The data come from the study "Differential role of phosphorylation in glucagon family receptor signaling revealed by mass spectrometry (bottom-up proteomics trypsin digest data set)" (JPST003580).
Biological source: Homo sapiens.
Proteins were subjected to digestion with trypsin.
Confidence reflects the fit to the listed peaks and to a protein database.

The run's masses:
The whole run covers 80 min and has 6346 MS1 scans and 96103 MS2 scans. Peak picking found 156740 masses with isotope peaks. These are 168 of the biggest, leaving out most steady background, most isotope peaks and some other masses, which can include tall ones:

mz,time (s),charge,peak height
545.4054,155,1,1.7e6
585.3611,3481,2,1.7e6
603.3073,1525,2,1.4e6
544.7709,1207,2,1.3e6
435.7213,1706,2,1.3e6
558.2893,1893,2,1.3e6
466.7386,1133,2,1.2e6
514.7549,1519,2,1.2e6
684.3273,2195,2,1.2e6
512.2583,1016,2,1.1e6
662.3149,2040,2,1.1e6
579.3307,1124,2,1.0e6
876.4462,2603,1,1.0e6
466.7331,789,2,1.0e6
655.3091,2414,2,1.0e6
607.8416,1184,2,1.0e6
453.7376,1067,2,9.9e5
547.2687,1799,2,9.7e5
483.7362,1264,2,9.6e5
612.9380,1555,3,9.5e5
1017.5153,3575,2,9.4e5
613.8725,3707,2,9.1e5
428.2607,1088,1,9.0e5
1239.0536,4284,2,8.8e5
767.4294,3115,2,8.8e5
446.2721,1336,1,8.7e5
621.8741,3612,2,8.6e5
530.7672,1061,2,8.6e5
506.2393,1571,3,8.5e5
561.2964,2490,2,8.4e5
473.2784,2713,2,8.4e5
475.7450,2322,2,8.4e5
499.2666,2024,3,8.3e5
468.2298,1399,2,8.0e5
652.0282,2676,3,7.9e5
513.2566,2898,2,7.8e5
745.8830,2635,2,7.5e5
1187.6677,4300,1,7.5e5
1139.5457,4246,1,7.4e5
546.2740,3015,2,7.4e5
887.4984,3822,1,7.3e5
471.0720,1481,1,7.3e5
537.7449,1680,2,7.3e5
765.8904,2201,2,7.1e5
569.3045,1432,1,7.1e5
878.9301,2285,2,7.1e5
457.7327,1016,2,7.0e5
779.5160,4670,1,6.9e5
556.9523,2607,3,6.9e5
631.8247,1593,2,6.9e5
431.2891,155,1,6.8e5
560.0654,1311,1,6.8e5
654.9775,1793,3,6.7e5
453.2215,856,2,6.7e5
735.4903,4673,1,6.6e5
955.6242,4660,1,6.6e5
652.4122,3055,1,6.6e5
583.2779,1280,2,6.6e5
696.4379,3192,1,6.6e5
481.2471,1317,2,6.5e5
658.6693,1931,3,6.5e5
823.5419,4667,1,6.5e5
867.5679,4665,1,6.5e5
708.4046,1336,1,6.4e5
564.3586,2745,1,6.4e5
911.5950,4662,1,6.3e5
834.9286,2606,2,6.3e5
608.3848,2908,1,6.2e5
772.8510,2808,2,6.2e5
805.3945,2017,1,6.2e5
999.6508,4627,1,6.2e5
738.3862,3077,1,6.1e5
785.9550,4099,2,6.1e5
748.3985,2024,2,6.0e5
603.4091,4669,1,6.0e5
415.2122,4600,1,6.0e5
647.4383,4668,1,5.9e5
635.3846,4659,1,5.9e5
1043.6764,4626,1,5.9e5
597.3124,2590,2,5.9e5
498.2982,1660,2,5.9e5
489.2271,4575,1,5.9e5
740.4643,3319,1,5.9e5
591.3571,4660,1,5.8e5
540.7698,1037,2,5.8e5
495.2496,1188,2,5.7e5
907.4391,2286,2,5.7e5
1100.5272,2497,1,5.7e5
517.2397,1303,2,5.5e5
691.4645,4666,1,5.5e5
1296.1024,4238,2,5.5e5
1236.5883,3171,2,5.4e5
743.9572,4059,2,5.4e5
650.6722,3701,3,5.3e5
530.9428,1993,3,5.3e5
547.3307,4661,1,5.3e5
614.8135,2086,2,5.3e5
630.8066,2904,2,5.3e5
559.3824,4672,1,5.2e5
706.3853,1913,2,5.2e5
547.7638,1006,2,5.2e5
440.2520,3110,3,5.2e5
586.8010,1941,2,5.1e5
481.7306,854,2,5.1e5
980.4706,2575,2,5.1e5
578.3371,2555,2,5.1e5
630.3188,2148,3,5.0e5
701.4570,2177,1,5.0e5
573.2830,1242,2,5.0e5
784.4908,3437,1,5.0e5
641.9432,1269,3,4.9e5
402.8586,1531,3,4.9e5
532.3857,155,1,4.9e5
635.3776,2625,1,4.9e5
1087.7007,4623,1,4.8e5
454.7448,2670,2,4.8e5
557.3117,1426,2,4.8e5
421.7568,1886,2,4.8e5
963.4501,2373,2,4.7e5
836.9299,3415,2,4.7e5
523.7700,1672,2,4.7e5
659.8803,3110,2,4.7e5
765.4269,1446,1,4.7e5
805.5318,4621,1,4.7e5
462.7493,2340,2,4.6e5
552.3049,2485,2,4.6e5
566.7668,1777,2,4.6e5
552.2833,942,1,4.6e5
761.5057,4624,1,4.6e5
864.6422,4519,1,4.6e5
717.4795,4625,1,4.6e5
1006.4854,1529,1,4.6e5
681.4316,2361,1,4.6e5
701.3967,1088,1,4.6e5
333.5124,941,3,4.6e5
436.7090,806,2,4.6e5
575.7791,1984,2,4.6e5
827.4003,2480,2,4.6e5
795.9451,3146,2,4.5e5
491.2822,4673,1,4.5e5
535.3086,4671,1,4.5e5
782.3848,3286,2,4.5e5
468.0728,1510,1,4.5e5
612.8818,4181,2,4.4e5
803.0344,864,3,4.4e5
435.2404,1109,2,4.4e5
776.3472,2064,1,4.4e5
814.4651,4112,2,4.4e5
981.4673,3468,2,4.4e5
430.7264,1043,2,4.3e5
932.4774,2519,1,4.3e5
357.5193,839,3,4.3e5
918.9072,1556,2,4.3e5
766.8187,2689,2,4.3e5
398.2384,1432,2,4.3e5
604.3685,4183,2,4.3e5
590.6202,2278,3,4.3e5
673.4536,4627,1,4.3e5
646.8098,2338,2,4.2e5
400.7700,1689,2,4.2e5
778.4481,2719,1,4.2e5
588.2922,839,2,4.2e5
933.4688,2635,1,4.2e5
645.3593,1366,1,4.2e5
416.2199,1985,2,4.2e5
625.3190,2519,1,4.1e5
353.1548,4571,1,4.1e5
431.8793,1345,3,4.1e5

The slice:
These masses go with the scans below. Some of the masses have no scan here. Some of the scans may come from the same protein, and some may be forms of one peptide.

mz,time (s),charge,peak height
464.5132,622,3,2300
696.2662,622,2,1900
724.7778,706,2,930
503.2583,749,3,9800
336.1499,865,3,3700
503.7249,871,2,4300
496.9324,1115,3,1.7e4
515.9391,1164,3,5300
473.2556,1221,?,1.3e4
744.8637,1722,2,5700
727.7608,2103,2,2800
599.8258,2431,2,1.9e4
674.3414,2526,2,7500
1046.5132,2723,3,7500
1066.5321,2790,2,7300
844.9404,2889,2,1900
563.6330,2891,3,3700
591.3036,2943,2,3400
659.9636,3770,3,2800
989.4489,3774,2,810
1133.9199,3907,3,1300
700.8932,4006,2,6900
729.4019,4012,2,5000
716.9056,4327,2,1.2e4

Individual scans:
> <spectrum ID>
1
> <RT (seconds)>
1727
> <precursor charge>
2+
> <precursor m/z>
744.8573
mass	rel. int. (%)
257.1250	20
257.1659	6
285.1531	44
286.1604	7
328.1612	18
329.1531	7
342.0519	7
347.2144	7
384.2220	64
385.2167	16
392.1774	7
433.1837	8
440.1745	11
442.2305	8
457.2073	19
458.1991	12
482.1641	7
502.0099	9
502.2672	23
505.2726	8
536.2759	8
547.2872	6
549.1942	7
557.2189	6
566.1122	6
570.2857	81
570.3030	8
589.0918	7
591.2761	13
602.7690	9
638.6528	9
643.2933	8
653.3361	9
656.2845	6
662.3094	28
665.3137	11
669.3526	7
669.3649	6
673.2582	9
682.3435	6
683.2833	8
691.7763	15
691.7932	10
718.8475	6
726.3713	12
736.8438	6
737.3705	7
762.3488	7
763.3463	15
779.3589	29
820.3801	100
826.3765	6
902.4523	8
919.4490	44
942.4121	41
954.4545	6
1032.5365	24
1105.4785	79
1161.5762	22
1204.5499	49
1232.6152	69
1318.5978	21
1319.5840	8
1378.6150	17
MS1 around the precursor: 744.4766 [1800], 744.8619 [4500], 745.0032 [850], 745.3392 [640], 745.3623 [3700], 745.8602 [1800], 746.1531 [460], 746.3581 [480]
Hits:
- [Carbamidomethyl]-INVYYNESSSQK - 85%
- other - 15%
From: Tubulin beta-6 chain (TUBB6, Q9BUF5)
Peak assignments:
| m/z | ion |
|---|---|
| 257.1659 | a2+ |
| 285.1531 | b2+ |
| 384.2220 | b3+ |
| 536.2759 | y5+ |
| 547.2872 | b4+ |
| 602.7690 | y10++ |
| 665.3137 | y6+ |
| 779.3589 | y7+ |
| 942.4121 | y8+ |
| 1105.4785 | y9+ |
| 1204.5499 | y10+ |
| 1318.5978 | y11+ |

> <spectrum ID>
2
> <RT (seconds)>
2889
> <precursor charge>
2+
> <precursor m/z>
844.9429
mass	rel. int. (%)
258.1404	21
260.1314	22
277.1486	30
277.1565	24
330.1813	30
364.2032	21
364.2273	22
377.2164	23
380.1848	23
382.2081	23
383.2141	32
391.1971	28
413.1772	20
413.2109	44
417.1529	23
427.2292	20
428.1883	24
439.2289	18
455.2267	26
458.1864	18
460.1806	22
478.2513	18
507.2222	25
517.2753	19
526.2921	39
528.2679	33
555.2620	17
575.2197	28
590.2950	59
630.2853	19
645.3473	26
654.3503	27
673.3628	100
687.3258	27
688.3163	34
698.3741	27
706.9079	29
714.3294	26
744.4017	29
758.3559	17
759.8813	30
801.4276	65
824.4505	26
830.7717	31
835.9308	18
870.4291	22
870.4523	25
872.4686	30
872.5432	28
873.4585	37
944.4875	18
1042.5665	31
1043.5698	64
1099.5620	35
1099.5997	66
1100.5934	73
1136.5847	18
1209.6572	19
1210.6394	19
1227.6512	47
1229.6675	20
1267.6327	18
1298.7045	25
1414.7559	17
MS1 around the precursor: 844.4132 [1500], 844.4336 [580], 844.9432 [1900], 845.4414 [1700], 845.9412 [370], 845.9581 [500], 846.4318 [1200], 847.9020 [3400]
Hits:
- YLNAGAGGIAGAFIHEK - 99%
From: Kynureninase (KYNU, Q16719)
Peak assignments:
| m/z | ion |
|---|---|
| 258.1404 | y2-H2O+ |
| 277.1565 | b2+ |
| 391.1971 | b3+ |
| 413.2109 | y3+ |
| 526.2921 | y4+ |
| 590.2950 | b6+ |
| 630.2853 | b7-NH3+ |
| 673.3628 | y5+ |
| 698.3741 | b15-H2O++ |
| 744.4017 | y6+ |
| 801.4276 | y7+ |
| 835.9308 | precursor-H2O++ |
| 870.4523 | b10-H2O+ |
| 872.4686 | y8+ |
| 1042.5665 | y10+ |
| 1099.5997 | y11+ |
| 1100.5934 | y11+ iso1 |
| 1209.6572 | y13-H2O+ |
| 1210.6394 | y13-NH3+ |
| 1227.6512 | y13+ |
| 1298.7045 | y14+ |

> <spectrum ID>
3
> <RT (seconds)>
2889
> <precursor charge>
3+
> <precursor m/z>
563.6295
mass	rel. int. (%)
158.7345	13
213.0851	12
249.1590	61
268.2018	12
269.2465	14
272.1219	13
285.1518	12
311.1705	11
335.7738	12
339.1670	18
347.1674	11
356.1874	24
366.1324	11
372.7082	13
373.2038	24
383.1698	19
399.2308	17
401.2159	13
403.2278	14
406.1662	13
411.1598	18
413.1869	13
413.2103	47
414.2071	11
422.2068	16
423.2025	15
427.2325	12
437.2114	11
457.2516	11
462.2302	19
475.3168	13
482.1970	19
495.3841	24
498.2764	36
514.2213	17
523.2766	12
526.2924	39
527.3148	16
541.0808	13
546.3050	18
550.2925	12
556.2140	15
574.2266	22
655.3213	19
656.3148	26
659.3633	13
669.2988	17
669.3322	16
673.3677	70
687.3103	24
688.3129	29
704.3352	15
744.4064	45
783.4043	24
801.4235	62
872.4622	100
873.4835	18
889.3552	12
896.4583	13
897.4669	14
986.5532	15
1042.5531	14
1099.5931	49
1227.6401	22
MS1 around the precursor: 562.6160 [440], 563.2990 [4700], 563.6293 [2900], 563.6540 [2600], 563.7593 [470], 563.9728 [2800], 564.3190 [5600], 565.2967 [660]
Same neutral mass as scan 2, in a different charge state and at about the same time. Recurring here: that scan's y4+, y5+, y6+, y7+, y8+, y10+, y11+ and y13+.
Hits:
- YLNAGAGGIAGAFIHEK - 99%
From: Kynureninase (KYNU, Q16719)
Peak assignments:
| m/z | ion |
|---|---|
| 249.1590 | a2+ |
| 372.7082 | y6++ |
| 401.2159 | y7++ |
| 413.2103 | y3+ |
| 462.2302 | b4+ |
| 526.2924 | y4+ |
| 550.2925 | y11++ |
| 673.3677 | y5+ |
| 687.3103 | b8-NH3+ |
| 704.3352 | b8+ |
| 744.4064 | y6+ |
| 783.4043 | y7-H2O+ |
| 801.4235 | y7+ |
| 872.4622 | y8+ |
| 1042.5531 | y10+ |
| 1099.5931 | y11+ |
| 1227.6401 | y13+ |

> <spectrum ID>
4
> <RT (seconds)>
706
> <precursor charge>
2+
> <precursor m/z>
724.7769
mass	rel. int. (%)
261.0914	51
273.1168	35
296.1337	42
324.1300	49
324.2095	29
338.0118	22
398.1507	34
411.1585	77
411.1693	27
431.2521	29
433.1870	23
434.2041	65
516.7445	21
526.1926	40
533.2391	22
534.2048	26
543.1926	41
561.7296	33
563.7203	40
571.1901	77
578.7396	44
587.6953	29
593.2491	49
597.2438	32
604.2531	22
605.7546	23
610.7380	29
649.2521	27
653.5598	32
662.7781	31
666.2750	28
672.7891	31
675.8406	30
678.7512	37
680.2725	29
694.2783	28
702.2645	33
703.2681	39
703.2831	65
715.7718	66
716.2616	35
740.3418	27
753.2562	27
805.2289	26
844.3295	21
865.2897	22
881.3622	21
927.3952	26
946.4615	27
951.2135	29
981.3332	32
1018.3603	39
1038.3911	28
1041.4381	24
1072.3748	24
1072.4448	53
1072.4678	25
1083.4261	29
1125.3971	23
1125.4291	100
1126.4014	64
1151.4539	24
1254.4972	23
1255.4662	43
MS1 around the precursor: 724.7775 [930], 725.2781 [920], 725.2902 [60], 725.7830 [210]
Hits:
- H[Carbamidomethyl]ESC[Carbamidomethyl]GQC[Carbamidomethyl]TPC[Carbamidomethyl]R - 15%
- HE[Carbamidomethyl]SC[Carbamidomethyl]GQC[Carbamidomethyl]TPC[Carbamidomethyl]R - 10%
- [Carbamidomethyl]-HESC[Carbamidomethyl]GQC[Carbamidomethyl]TPC[Carbamidomethyl]R - 5%
- other - 70%
The peaks do not settle the modification site.
From: NADH dehydrogenase [ubiquinone] flavoprotein 1, mitochondrial (NDUFV1, P49821), if the peptide is right
Peak assignments (first sequence):
| m/z | ion |
|---|---|
| 296.1337 | a2+ |
| 324.1300 | b2+ |
| 411.1585 | b3+ |
| 411.1693 | y6++ |
| 543.1926 | a4+ |
| 571.1901 | b4+ |
| 715.7718 | precursor-H2O++ |
| 716.2616 | precursor-NH3++ |
| 1038.3911 | y8+ |
| 1125.4291 | y9+ |

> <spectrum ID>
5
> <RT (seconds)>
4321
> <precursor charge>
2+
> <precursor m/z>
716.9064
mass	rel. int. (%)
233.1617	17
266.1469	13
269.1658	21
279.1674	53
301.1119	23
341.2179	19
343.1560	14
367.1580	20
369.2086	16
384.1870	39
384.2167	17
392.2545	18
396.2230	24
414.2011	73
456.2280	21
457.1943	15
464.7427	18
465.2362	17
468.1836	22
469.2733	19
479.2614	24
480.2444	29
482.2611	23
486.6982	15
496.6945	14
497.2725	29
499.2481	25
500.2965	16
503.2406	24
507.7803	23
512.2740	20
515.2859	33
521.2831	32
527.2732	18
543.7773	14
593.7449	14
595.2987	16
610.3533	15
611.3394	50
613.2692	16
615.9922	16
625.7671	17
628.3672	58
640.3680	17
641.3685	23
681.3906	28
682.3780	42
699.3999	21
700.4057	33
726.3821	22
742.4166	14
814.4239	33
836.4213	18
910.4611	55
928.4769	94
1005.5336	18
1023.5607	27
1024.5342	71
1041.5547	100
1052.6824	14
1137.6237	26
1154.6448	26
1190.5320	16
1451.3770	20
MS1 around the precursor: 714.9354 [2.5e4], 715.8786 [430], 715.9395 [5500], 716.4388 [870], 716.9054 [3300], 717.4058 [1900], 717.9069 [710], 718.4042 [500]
Hits:
- QATTIIADNIIFL - 99%
From: Single-stranded DNA-binding protein, mitochondrial (SSBP1, Q04837)
Peak assignments:
| m/z | ion |
|---|---|
| 279.1674 | y2+ |
| 301.1119 | int. ADN |
| 341.2179 | int. NII |
| 384.1870 | b4-H2O+ |
| 392.2545 | y3+ |
| 414.2011 | int. IADN |
| 497.2725 | b5-H2O+ |
| 515.2859 | b5+ |
| 610.3533 | b6-H2O+ |
| 611.3394 | b6-NH3+ |
| 628.3672 | b6+ |
| 681.3906 | b7-H2O+ |
| 682.3780 | b7-NH3+ |
| 699.3999 | b7+ |
| 814.4239 | b8+ |
| 910.4611 | b9-H2O+ |
| 928.4769 | b9+ |
| 1023.5607 | b10-H2O+ |
| 1024.5342 | b10-NH3+ |
| 1041.5547 | b10+ |
| 1137.6237 | b11-NH3+ |
| 1154.6448 | b11+ |

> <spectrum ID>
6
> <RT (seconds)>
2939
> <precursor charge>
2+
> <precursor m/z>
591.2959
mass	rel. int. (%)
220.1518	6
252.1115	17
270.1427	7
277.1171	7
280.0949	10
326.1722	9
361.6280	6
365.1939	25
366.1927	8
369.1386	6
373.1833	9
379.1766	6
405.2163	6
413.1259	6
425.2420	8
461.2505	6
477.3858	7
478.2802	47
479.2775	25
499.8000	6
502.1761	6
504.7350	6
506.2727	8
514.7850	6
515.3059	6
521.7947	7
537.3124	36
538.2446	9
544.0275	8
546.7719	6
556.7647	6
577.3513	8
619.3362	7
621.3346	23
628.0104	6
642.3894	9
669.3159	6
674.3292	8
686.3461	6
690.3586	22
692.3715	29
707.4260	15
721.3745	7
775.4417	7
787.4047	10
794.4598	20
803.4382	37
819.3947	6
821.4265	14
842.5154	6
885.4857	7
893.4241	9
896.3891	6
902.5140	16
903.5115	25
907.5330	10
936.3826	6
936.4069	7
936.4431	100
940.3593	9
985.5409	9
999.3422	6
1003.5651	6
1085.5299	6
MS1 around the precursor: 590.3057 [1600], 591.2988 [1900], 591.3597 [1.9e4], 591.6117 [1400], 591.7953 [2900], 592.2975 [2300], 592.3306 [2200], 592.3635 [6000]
Hits:
- NHLLPDIVTC[Carbamidomethyl] - 90%
From: Cancer-related nucleoside-triphosphatase (NTPCR, Q9BSD7)
Peak assignments:
| m/z | ion |
|---|---|
| 252.1115 | b2+ |
| 280.0949 | y2+ |
| 326.1722 | int. LPD |
| 365.1939 | b3+ |
| 425.2420 | int. PDIV |
| 461.2505 | b4-NH3+ |
| 478.2802 | b4+ |
| 690.3586 | b6+ |
| 803.4382 | b7+ |
| 885.4857 | b8-NH3+ |
| 902.5140 | b8+ |
| 985.5409 | b9-H2O+ |
| 1003.5651 | b9+ |

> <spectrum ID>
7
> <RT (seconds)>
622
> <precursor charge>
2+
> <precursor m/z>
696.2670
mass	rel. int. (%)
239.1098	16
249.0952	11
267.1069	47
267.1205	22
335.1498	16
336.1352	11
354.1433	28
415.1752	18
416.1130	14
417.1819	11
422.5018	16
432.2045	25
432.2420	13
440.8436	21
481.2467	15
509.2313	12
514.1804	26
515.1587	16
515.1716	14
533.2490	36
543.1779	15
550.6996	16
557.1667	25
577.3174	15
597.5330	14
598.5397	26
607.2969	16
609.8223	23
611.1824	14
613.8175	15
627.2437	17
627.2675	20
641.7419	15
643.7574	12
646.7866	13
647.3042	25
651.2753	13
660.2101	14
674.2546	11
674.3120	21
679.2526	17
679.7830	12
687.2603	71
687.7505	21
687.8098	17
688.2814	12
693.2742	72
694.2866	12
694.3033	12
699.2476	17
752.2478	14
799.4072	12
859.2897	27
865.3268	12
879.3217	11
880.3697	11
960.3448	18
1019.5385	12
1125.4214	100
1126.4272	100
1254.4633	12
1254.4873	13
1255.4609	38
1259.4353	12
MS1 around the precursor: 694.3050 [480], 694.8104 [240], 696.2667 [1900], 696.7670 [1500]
Hits:
- HESC[Carbamidomethyl]GQC[Carbamidomethyl]TPC[Carbamidomethyl]R - 99%
From: NADH dehydrogenase [ubiquinone] flavoprotein 1, mitochondrial (NDUFV1, P49821)
Peak assignments:
| m/z | ion |
|---|---|
| 239.1098 | a2+ |
| 249.0952 | b2-H2O+ |
| 267.1069 | b2+ |
| 335.1498 | y2+ |
| 336.1352 | b3-H2O+ |
| 354.1433 | b3+ |
| 415.1752 | y3-NH3+ |
| 432.2045 | y3+ |
| 514.1804 | b4+ |
| 533.2490 | y4+ |
| 687.2603 | precursor-H2O++ |
| 687.7505 | precursor-NH3++ |
| 693.2742 | y5+ |
| 699.2476 | b6+ |
| 859.2897 | b7+ |
| 960.3448 | b8+ |
| 1125.4214 | y9+ |
| 1126.4272 | y9+ iso1 |
| 1254.4633 | y10+ |

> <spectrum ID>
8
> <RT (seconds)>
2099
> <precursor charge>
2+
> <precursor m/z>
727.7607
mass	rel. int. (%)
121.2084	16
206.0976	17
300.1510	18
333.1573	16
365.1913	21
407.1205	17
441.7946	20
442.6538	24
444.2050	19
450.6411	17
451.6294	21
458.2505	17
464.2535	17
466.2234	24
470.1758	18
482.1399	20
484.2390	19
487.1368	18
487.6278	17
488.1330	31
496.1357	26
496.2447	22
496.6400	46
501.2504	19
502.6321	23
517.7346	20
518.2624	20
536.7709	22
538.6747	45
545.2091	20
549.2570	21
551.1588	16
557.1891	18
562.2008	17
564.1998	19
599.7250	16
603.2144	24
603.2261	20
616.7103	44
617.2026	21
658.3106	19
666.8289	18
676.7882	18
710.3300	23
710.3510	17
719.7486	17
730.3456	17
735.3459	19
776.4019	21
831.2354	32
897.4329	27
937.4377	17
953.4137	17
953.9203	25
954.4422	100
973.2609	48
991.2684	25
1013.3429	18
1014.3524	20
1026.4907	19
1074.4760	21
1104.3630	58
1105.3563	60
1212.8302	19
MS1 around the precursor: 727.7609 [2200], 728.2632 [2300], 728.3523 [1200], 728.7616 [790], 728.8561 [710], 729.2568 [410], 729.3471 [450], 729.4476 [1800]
Hits:
- EC[Carbamidomethyl]EHC[Carbamidomethyl]DC[Carbamidomethyl]LQGF - 40%
- other - 60%
From: Tubulin beta-6 chain (TUBB6, Q9BUF5), if the peptide is right
Peak assignments:
| m/z | ion |
|---|---|
| 333.1573 | y3-H2O+ |
| 407.1205 | b6-H2O++ |
| 464.2535 | y4+ |
| 487.1368 | b7-H2O++ |
| 496.1357 | b7++ |
| 616.7103 | b9++ |
| 831.2354 | b6+ |
| 973.2609 | b7-H2O+ |
| 991.2684 | b7+ |
| 1104.3630 | b8+ |

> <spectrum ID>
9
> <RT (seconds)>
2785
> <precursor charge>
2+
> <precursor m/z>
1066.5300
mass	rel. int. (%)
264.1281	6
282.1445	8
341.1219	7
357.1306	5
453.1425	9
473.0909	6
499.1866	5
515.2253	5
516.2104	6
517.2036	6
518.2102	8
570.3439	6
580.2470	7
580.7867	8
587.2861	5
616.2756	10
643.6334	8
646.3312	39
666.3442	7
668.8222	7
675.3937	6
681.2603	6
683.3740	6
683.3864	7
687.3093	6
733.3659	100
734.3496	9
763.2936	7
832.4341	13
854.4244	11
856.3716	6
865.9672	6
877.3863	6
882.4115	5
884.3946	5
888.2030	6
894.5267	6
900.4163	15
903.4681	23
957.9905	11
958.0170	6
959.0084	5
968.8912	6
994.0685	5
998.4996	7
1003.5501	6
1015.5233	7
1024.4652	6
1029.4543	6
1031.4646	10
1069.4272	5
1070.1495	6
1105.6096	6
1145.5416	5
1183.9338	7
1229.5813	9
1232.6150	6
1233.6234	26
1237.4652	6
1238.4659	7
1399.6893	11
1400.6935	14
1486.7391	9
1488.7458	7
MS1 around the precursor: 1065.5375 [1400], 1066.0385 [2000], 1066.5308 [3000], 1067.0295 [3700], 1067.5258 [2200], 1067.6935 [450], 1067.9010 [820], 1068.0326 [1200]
Hits:
- GC[Carbamidomethyl]PTTVANVETVAVSPTIC[Carbamidomethyl]R - 99%
From: NADH dehydrogenase [ubiquinone] flavoprotein 1, mitochondrial (NDUFV1, P49821)
Peak assignments:
| m/z | ion |
|---|---|
| 517.2036 | b5+ |
| 616.2756 | b6+ |
| 646.3312 | y5+ |
| 666.3442 | y12++ |
| 687.3093 | b7+ |
| 733.3659 | y6+ |
| 832.4341 | y7+ |
| 882.4115 | b9-H2O+ |
| 900.4163 | b9+ |
| 903.4681 | y8+ |
| 957.9905 | y18++ |
| 1029.4543 | b10+ |
| 1229.5813 | b12+ |
| 1232.6150 | y11+ |
| 1399.6893 | b14+ |
| 1400.6935 | b14+ iso1 |
| 1486.7391 | b15+ |

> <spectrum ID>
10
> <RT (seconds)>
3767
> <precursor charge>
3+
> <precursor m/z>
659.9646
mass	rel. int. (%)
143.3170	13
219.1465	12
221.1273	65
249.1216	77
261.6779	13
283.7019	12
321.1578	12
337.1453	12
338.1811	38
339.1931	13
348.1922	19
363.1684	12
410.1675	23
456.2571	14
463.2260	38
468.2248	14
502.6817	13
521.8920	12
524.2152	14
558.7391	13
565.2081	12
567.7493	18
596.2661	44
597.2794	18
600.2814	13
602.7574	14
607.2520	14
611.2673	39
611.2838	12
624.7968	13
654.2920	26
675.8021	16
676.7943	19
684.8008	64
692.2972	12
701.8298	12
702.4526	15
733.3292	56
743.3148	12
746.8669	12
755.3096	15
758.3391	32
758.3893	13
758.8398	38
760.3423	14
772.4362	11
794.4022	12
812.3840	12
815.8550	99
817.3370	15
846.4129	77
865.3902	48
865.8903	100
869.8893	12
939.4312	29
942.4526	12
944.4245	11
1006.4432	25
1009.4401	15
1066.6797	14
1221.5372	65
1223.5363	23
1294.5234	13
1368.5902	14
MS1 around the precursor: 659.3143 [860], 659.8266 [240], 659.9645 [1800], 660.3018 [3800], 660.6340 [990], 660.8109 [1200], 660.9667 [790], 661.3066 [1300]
Hits:
- TFVDFFSQC[Carbamidomethyl]LHEEYR - 99%
From: Very-long-chain 3-oxoacyl-CoA reductase (HSD17B12, Q53GQ0)
Peak assignments:
| m/z | ion |
|---|---|
| 221.1273 | a2+ |
| 249.1216 | b2+ |
| 321.1578 | y2-NH3+ |
| 338.1811 | y2+ |
| 348.1922 | b3+ |
| 363.1684 | int. FSQ |
| 463.2260 | b4+ |
| 558.7391 | y8-H2O++ |
| 567.7493 | y8++ |
| 596.2661 | y4+ |
| 602.7574 | y9-NH3++ |
| 611.2673 | y9++ |
| 654.2920 | precursor-NH3+++ |
| 675.8021 | y10-H2O++ |
| 684.8008 | y10++ |
| 733.3292 | y5+ |
| 758.3391 | y11++ |
| 758.8398 | y11++ iso1 |
| 815.8550 | y12++ |
| 846.4129 | y6+ |
| 865.3902 | y13++ |
| 1006.4432 | y7+ |
| 1221.5372 | y9+ |
| 1368.5902 | y10+ |

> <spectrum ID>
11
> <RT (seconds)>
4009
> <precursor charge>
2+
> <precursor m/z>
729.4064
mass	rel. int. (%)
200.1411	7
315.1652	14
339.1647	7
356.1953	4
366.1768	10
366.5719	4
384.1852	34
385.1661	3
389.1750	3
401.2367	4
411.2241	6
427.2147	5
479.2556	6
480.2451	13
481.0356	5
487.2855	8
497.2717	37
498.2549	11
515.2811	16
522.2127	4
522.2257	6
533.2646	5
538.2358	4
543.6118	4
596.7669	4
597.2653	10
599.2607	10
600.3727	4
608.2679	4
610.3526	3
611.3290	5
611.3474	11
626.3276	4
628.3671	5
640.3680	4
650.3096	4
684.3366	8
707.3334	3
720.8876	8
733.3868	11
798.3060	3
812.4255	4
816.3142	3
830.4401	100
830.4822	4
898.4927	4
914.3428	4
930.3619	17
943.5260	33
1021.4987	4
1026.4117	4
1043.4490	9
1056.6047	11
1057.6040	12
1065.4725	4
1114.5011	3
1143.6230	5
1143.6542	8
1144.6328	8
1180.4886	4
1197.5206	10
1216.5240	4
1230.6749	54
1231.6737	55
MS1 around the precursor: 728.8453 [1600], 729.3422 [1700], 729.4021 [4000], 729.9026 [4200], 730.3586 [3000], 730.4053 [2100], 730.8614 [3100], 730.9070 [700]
Hits:
- [Carbamidomethyl]-EKSILQAQERAK - 35%
- other - 65%
From: Dynein axonemal assembly factor 4 (DNAAF4, Q8WXU2), if the peptide is right
Peak assignments:
| m/z | ion |
|---|---|
| 315.1652 | b2+ |
| 384.1852 | b3-H2O+ |
| 385.1661 | b3-NH3+ |
| 487.2855 | a4+ |
| 497.2717 | b4-H2O+ |
| 498.2549 | b4-NH3+ |
| 515.2811 | b4+ |
| 600.3727 | a5+ |
| 610.3526 | b5-H2O+ |
| 611.3474 | b5-NH3+ |
| 628.3671 | b5+ |
| 720.8876 | precursor-NH3++ |
| 812.4255 | y7-H2O+ |
| 830.4401 | y7+ |
| 943.5260 | y8+ |
| 1056.6047 | y9+ |
| 1057.6040 | y9+ iso1 |
| 1143.6542 | y10+ |

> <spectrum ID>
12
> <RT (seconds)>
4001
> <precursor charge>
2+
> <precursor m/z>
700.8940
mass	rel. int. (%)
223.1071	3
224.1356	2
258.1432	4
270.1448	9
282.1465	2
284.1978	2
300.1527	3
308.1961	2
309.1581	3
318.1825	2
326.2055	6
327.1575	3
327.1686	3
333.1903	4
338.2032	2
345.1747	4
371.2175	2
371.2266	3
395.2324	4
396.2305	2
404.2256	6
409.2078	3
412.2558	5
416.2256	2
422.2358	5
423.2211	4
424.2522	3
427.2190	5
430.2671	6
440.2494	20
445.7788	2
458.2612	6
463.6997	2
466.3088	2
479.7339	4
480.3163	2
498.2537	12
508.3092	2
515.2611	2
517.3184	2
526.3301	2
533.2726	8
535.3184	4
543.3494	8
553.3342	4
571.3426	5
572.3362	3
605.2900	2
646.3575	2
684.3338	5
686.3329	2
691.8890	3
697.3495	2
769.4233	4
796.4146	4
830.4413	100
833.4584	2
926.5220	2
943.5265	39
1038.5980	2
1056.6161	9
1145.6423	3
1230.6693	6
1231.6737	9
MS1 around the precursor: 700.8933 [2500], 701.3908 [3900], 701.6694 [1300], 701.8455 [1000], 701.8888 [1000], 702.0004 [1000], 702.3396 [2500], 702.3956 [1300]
Hits:
- EKSILQAQERAK - 90%
From: Dynein axonemal assembly factor 4 (DNAAF4, Q8WXU2)
Peak assignments:
| m/z | ion |
|---|---|
| 258.1432 | b2+ |
| 327.1686 | b3-H2O+ |
| 345.1747 | b3+ |
| 430.2671 | a4+ |
| 440.2494 | b4-H2O+ |
| 458.2612 | b4+ |
| 543.3494 | a5+ |
| 553.3342 | b5-H2O+ |
| 571.3426 | b5+ |
| 691.8890 | precursor-H2O++ |
| 830.4413 | y7+ |
| 943.5265 | y8+ |
| 1038.5980 | y9-H2O+ |
| 1056.6161 | y9+ |

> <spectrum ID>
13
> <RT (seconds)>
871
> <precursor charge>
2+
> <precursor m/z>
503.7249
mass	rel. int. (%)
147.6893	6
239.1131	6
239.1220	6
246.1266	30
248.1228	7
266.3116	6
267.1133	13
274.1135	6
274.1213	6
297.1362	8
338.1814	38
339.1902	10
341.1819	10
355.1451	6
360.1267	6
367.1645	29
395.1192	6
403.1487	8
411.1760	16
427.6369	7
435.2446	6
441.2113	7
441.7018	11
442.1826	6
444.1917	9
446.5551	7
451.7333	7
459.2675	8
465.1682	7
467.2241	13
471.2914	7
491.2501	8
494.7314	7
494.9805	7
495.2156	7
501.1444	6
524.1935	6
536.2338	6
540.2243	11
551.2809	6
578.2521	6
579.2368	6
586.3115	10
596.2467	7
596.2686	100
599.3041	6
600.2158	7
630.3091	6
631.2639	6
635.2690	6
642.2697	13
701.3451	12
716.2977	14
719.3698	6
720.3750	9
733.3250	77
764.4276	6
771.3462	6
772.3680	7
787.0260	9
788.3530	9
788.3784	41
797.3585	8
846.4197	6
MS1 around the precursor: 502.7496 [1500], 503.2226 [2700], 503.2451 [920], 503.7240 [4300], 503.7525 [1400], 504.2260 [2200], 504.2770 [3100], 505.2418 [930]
Relative to scan 10, this peptide measures about 971.44 Da lighter. Recurring here: scan 10's y2+, y4+, y5+ and y6+.
Hits:
- C[Carbamidomethyl]LHEEYR - 98%
From: Very-long-chain 3-oxoacyl-CoA reductase (HSD17B12, Q53GQ0)
Peak assignments:
| m/z | ion |
|---|---|
| 246.1266 | a2+ |
| 274.1213 | b2+ |
| 338.1814 | y2+ |
| 367.1645 | y5++ |
| 411.1760 | b3+ |
| 467.2241 | y3+ |
| 495.2156 | precursor-NH3++ |
| 540.2243 | b4+ |
| 578.2521 | y4-H2O+ |
| 579.2368 | y4-NH3+ |
| 596.2686 | y4+ |
| 716.2977 | y5-NH3+ |
| 733.3250 | y5+ |
| 846.4197 | y6+ |

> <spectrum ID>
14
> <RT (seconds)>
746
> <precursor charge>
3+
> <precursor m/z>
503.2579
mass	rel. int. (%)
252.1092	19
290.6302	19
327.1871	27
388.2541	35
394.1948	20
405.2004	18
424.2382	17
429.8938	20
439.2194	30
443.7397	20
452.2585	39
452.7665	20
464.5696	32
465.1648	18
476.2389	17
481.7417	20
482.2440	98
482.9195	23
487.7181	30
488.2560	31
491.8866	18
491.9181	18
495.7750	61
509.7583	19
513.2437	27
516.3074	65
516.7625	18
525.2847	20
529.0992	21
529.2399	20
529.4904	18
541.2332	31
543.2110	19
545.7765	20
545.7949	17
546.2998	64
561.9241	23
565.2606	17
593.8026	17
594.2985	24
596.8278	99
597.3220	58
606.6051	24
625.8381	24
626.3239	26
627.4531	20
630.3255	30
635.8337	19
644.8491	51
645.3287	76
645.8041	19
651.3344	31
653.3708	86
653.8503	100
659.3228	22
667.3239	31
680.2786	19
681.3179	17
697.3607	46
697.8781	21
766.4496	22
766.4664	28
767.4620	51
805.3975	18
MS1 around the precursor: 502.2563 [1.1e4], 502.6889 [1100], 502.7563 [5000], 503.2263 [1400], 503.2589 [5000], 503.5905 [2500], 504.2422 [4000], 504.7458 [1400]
Hits:
- [Carbamidomethyl]-GSNTTSHLHQAVAK - 70%
- other - 30%
From: Cytochrome b-c1 complex subunit 2, mitochondrial (UQCRC2, P22695), if the peptide is right
Peak assignments:
| m/z | ion |
|---|---|
| 327.1871 | y6++ |
| 388.2541 | y4+ |
| 443.7397 | y8-NH3++ |
| 452.2585 | y8++ |
| 487.7181 | b9-H2O++ |
| 495.7750 | y9++ |
| 516.3074 | y5+ |
| 546.2998 | y10++ |
| 596.8278 | y11++ |
| 644.8491 | y12-H2O++ |
| 645.3287 | y12-NH3++ |
| 645.8041 | b12++ |
| 653.3708 | y6+ |
| 653.8503 | y12++ |
| 681.3179 | b13++ |
| 697.3607 | y13++ |
| 766.4496 | y7+ |

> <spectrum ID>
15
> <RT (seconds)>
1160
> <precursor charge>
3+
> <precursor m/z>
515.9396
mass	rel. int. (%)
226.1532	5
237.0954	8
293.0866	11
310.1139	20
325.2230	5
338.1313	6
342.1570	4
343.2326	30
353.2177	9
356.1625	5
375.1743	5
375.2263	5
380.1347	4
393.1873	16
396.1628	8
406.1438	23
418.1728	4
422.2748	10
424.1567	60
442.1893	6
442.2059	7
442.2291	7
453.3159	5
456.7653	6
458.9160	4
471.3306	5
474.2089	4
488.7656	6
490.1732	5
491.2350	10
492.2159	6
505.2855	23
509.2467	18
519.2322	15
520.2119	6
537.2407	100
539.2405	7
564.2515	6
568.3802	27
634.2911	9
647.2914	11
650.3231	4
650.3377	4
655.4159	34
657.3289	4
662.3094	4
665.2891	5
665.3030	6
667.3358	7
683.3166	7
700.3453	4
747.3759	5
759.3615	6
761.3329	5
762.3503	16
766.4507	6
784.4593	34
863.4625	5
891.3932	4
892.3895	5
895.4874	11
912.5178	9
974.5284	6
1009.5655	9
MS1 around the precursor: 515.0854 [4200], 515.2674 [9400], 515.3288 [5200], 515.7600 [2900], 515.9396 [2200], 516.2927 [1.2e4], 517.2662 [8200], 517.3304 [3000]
Hits:
- [Carbamidomethyl]-DHNIPQESPKPVK - 40%
- DH[Carbamidomethyl]NIPQESPKPVK - 30%
- D[Carbamidomethyl]HNIPQESPKPVK - 5%
- other - 25%
The peaks do not settle the modification site.
From: Isoform 4 of Myosin-10 (MYH10, P35580-4) (or a close relative), if the peptide is right
Peak assignments (first sequence):
| m/z | ion |
|---|---|
| 226.1532 | int. PK |
| 310.1139 | b2+ |
| 325.2230 | y3-H2O+ |
| 343.2326 | y3+ |
| 396.1628 | a3+ |
| 406.1438 | b3-H2O+ |
| 422.2748 | int. PKPV |
| 424.1567 | b3+ |
| 442.1893 | int. PQES |
| 442.2291 | int. ESPK |
| 453.3159 | y4-H2O+ |
| 456.7653 | y8++ |
| 471.3306 | y4+ |
| 505.2855 | y9++ |
| 509.2467 | a4+ |
| 519.2322 | b4-H2O+ |
| 520.2119 | b4-NH3+ |
| 537.2407 | b4+ |
| 568.3802 | y5+ |
| 634.2911 | b5+ |
| 655.4159 | y6+ |
| 667.3358 | int. PQESPK |
| 700.3453 | b12++ |
| 762.3503 | b6+ |
| 766.4507 | y7-H2O+ |
| 784.4593 | y7+ |
| 891.3932 | b7+ |
| 895.4874 | y8-NH3+ |
| 912.5178 | y8+ |
| 1009.5655 | y9+ |

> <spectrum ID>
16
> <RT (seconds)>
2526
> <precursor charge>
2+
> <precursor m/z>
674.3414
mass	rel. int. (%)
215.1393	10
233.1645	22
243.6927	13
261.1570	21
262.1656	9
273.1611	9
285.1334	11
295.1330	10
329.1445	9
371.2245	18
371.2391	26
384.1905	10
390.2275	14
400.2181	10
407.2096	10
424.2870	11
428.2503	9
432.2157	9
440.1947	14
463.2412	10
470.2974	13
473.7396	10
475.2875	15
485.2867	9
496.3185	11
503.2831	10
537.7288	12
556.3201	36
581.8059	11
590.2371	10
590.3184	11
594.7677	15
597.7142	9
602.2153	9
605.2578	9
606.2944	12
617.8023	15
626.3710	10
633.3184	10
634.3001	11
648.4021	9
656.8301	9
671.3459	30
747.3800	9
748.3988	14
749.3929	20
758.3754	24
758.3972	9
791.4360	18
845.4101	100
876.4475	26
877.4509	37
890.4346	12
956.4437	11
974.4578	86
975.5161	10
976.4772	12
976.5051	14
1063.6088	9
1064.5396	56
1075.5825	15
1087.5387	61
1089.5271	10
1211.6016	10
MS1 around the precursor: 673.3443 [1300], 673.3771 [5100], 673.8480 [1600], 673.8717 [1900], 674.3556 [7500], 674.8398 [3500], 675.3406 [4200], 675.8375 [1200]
Hits:
- LFLESSDANPVR - 90%
From: Midasin (MDN1, Q9NU22)
Peak assignments:
| m/z | ion |
|---|---|
| 233.1645 | a2+ |
| 261.1570 | b2+ |
| 371.2391 | y3+ |
| 475.2875 | a4+ |
| 485.2867 | y4+ |
| 503.2831 | b4+ |
| 556.3201 | y5+ |
| 590.3184 | b5+ |
| 617.8023 | y11++ |
| 671.3459 | y6+ |
| 758.3754 | y7+ |
| 845.4101 | y8+ |
| 956.4437 | y9-H2O+ |
| 974.4578 | y9+ |
| 1087.5387 | y10+ |

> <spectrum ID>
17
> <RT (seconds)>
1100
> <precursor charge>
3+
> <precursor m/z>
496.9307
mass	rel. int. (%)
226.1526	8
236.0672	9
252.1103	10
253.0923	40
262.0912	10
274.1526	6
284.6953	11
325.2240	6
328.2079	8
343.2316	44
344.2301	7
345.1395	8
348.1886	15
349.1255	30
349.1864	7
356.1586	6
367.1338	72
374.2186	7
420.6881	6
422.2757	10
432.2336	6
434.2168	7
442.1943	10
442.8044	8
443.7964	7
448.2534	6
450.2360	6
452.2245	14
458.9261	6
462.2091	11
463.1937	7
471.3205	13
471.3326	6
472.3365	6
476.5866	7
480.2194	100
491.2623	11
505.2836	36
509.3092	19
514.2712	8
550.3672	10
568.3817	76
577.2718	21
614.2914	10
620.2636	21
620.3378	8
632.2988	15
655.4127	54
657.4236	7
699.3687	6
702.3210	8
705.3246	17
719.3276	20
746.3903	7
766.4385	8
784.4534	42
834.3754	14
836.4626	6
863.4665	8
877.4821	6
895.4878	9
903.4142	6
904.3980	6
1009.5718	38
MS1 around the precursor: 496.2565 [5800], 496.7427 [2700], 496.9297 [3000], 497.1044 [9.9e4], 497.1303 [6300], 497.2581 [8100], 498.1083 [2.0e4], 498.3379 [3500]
Hits:
- DHNIPQESPKPVK - 99%
From: Isoform 4 of Myosin-10 (MYH10, P35580-4) (or a close relative)
Peak assignments:
| m/z | ion |
|---|---|
| 226.1526 | int. PK |
| 252.1103 | int. HN |
| 253.0923 | b2+ |
| 284.6953 | y5++ |
| 325.2240 | y3-H2O+ |
| 328.2079 | y6++ |
| 343.2316 | y3+ |
| 345.1395 | int. QES |
| 349.1255 | b3-H2O+ |
| 367.1338 | b3+ |
| 422.2757 | int. PKPV |
| 442.1943 | int. PQES |
| 448.2534 | y8-NH3++ |
| 452.2245 | a4+ |
| 462.2091 | b4-H2O+ |
| 463.1937 | b4-NH3+ |
| 471.3326 | y4+ |
| 480.2194 | b4+ |
| 491.2623 | precursor-NH3+++ |
| 505.2836 | y9++ |
| 568.3817 | y5+ |
| 577.2718 | b5+ |
| 655.4127 | y6+ |
| 705.3246 | b6+ |
| 766.4385 | y7-H2O+ |
| 784.4534 | y7+ |
| 834.3754 | b7+ |
| 895.4878 | y8-NH3+ |
| 1009.5718 | y9+ |

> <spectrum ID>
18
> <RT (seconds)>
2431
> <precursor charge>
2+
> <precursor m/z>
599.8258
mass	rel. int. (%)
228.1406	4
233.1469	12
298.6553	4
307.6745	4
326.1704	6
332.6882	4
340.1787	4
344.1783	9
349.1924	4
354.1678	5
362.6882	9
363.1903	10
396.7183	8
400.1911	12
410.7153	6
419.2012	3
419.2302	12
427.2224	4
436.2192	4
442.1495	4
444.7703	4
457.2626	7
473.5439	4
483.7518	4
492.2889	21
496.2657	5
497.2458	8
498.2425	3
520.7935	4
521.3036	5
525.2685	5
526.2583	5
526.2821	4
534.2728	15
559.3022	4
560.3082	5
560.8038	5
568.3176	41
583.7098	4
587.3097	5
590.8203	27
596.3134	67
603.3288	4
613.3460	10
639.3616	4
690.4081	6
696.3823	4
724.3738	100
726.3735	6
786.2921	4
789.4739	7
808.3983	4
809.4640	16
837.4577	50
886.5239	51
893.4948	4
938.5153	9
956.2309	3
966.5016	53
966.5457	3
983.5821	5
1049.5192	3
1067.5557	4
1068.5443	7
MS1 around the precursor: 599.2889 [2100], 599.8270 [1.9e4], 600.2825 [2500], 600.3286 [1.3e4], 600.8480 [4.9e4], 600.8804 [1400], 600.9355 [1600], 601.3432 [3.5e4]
Hits:
- NREPVQLETL - 99%
From: Small nuclear ribonucleoprotein Sm D1 (SNRPD1, P62314)
Peak assignments:
| m/z | ion |
|---|---|
| 233.1469 | y2+ |
| 298.6553 | b5++ |
| 326.1704 | int. EPV |
| 344.1783 | y3-H2O+ |
| 362.6882 | b6++ |
| 400.1911 | b3+ |
| 410.7153 | b7-NH3++ |
| 419.2302 | b7++ |
| 457.2626 | y4-H2O+ |
| 483.7518 | b8++ |
| 497.2458 | b4+ |
| 525.2685 | b9-H2O++ |
| 534.2728 | b9++ |
| 568.3176 | a5+ |
| 590.8203 | precursor-H2O++ |
| 596.3134 | b5+ |
| 603.3288 | y5+ |
| 724.3738 | b6+ |
| 809.4640 | a7+ |
| 837.4577 | b7+ |
| 966.5016 | b8+ |
| 1049.5192 | b9-H2O+ |
| 1067.5557 | b9+ |

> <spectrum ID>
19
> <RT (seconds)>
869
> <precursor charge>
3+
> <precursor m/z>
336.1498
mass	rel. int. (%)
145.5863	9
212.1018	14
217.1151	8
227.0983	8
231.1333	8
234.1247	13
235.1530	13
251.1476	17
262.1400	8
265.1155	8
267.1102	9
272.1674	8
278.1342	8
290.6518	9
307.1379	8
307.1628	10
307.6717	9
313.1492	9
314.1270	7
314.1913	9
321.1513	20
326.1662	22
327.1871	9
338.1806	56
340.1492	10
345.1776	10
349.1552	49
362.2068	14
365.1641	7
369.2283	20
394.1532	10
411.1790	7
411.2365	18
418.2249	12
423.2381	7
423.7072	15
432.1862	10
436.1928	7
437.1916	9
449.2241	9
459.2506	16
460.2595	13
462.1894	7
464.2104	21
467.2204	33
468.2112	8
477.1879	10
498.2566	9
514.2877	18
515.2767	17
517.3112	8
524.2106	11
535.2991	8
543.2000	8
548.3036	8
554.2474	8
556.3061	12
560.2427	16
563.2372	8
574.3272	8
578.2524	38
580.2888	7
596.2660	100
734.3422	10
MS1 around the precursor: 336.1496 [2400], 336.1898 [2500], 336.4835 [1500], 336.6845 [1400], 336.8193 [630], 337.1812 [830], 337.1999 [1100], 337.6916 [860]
The same neutral mass as scan 13, at another charge and at about the same time. The peaks in common include scan 13's b3+, y2+, y3+ and y4+.
Hits:
- C[Carbamidomethyl]LHEEYR - 95%
From: Very-long-chain 3-oxoacyl-CoA reductase (HSD17B12, Q53GQ0)
Peak assignments:
| m/z | ion |
|---|---|
| 321.1513 | y2-NH3+ |
| 338.1806 | y2+ |
| 411.1790 | b3+ |
| 423.7072 | y6++ |
| 467.2204 | y3+ |
| 578.2524 | y4-H2O+ |
| 596.2660 | y4+ |

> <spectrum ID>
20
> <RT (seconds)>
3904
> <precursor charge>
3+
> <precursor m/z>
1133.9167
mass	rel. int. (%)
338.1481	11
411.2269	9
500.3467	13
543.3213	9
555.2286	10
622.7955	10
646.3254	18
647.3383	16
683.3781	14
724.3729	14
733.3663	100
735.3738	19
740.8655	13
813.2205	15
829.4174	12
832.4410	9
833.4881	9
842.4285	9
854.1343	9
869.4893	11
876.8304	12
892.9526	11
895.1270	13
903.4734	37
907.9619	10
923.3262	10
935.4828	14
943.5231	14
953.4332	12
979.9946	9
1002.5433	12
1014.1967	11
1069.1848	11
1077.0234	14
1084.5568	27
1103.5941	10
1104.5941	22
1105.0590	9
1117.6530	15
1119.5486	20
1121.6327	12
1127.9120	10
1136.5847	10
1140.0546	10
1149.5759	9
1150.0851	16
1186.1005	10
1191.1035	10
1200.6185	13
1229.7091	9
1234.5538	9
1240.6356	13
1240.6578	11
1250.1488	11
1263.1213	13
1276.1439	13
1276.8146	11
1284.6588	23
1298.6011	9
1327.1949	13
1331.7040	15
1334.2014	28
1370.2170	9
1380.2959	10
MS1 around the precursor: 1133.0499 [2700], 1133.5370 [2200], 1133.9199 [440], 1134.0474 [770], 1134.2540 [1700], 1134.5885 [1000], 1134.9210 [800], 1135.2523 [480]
Against scan 9, this peptide measures about 1267.68 Da heavier. Recurring here: scan 9's y5+, y6+, y7+ and y8+.
Hits:
- LKPPFPADVGVFGC[Carbamidomethyl]PTTVANVETVAVSPTIC[Carbamidomethyl]R - 90%
From: NADH dehydrogenase [ubiquinone] flavoprotein 1, mitochondrial (NDUFV1, P49821)
Peak assignments:
| m/z | ion |
|---|---|
| 646.3254 | y5+ |
| 733.3663 | y6+ |
| 832.4410 | y7+ |
| 842.4285 | b16++ |
| 892.9526 | b17++ |
| 903.4734 | y8+ |
| 1002.5433 | y9+ |
| 1084.5568 | b21++ |
| 1103.5941 | y10+ |
| 1104.5941 | b11-NH3+ |
| 1121.6327 | b11+ |
| 1127.9120 | precursor-H2O+++ |
| 1140.0546 | y21++ |
| 1191.1035 | b23-NH3++ |
| 1240.6356 | b24-NH3++ |
| 1276.1439 | b25-NH3++ |
| 1284.6588 | b25++ |
| 1331.7040 | y12+ |
| 1334.2014 | b26++ |

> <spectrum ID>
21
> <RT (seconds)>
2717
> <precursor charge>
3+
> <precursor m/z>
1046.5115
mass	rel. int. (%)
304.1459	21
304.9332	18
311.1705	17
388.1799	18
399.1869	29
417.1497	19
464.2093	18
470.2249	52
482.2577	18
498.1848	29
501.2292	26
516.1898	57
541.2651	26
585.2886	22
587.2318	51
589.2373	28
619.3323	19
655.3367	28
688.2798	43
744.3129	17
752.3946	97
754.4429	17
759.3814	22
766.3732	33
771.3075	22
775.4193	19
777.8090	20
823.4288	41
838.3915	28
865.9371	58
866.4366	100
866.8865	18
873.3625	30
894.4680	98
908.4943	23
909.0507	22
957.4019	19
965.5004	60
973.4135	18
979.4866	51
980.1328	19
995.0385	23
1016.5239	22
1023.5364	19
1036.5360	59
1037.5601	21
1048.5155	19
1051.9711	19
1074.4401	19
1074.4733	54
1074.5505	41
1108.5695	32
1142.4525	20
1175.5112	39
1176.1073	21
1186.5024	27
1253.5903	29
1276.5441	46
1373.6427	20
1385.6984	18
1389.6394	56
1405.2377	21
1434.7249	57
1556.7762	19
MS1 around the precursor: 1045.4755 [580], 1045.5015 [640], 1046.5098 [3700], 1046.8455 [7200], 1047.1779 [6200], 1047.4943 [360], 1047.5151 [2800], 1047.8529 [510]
Hits:
- [Acetyl]-SEAGEATTTTTTTLPQAPTEAAAAAPQDPAPK - 90%
From: Y-box-binding protein 3 (YBX3, P16989)
Peak assignments:
| m/z | ion |
|---|---|
| 311.1705 | int. AAAP |
| 399.1869 | int. APTE |
| 470.2249 | int. PTEAA |
| 498.1848 | b5-H2O+ |
| 516.1898 | b5+ |
| 541.2651 | int. PTEAAA |
| 587.2318 | b6+ |
| 655.3367 | y6+ |
| 688.2798 | b7+ |
| 752.3946 | y7+ |
| 771.3075 | b8-H2O+ |
| 823.4288 | y8+ |
| 865.9371 | y18++ |
| 866.4366 | y18++ iso1 |
| 894.4680 | y9+ |
| 965.5004 | y10+ |
| 973.4135 | b10-H2O+ |
| 1023.5364 | y21++ |
| 1036.5360 | y11+ |
| 1074.4733 | b11-H2O+ |
| 1175.5112 | b12-H2O+ |
| 1276.5441 | b13-H2O+ |
| 1389.6394 | b14-H2O+ |
| 1434.7249 | y15+ |

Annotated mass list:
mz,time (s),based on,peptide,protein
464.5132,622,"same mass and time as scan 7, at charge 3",HESC[Carbamidomethyl]GQC[Carbamidomethyl]TPC[Carbamidomethyl]R,NDUFV1
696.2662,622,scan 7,HESC[Carbamidomethyl]GQC[Carbamidomethyl]TPC[Carbamidomethyl]R,NDUFV1
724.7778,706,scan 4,H[Carbamidomethyl]ESC[Carbamidomethyl]GQC[Carbamidomethyl]TPC[Carbamidomethyl]R (only a guess),"NDUFV1, if the peptide is right"
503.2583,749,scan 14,[Carbamidomethyl]-GSNTTSHLHQAVAK (uncertain),"UQCRC2, if the peptide is right"
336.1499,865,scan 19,C[Carbamidomethyl]LHEEYR,HSD17B12
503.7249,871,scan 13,C[Carbamidomethyl]LHEEYR,HSD17B12
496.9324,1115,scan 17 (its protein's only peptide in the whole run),DHNIPQESPKPVK,MYH10 (or a close relative) (rests on one peptide)
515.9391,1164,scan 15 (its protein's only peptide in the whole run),[Carbamidomethyl]-DHNIPQESPKPVK (only a guess),"MYH10 (or a close relative), if the peptide is right (rests on one peptide)"
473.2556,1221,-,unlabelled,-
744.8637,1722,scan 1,[Carbamidomethyl]-INVYYNESSSQK,TUBB6
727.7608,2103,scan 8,EC[Carbamidomethyl]EHC[Carbamidomethyl]DC[Carbamidomethyl]LQGF (only a guess),"TUBB6, if the peptide is right"
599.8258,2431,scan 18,NREPVQLETL,SNRPD1
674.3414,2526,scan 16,LFLESSDANPVR,MDN1
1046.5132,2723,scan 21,[Acetyl]-SEAGEATTTTTTTLPQAPTEAAAAAPQDPAPK,YBX3
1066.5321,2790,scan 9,GC[Carbamidomethyl]PTTVANVETVAVSPTIC[Carbamidomethyl]R,NDUFV1
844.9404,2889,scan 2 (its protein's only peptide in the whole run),YLNAGAGGIAGAFIHEK,KYNU (rests on one peptide)
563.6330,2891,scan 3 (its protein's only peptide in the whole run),YLNAGAGGIAGAFIHEK,KYNU (rests on one peptide)
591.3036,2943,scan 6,NHLLPDIVTC[Carbamidomethyl],NTPCR
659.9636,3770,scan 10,TFVDFFSQC[Carbamidomethyl]LHEEYR,HSD17B12
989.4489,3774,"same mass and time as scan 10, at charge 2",TFVDFFSQC[Carbamidomethyl]LHEEYR,HSD17B12
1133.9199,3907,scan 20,LKPPFPADVGVFGC[Carbamidomethyl]PTTVANVETVAVSPTIC[Carbamidomethyl]R,NDUFV1
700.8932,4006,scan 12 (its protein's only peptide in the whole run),EKSILQAQERAK,DNAAF4 (rests on one peptide)
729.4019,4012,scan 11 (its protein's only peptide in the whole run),[Carbamidomethyl]-EKSILQAQERAK (only a guess),"DNAAF4, if the peptide is right (rests on one peptide)"
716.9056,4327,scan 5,QATTIIADNIIFL,SSBP1

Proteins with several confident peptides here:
- Scans 7, 9 and 20: 3 peptides of NADH dehydrogenase [ubiquinone] flavoprotein 1, mitochondrial (NDUFV1, P49821). These scans cover residues 225-256 and 376-386 of its 464 residues. Scan 4 may belong here too.
- Scans 10, 13 and 19: 2 peptides of Very-long-chain 3-oxoacyl-CoA reductase (HSD17B12, Q53GQ0). These scans cover residues 207-221 of its 312 residues.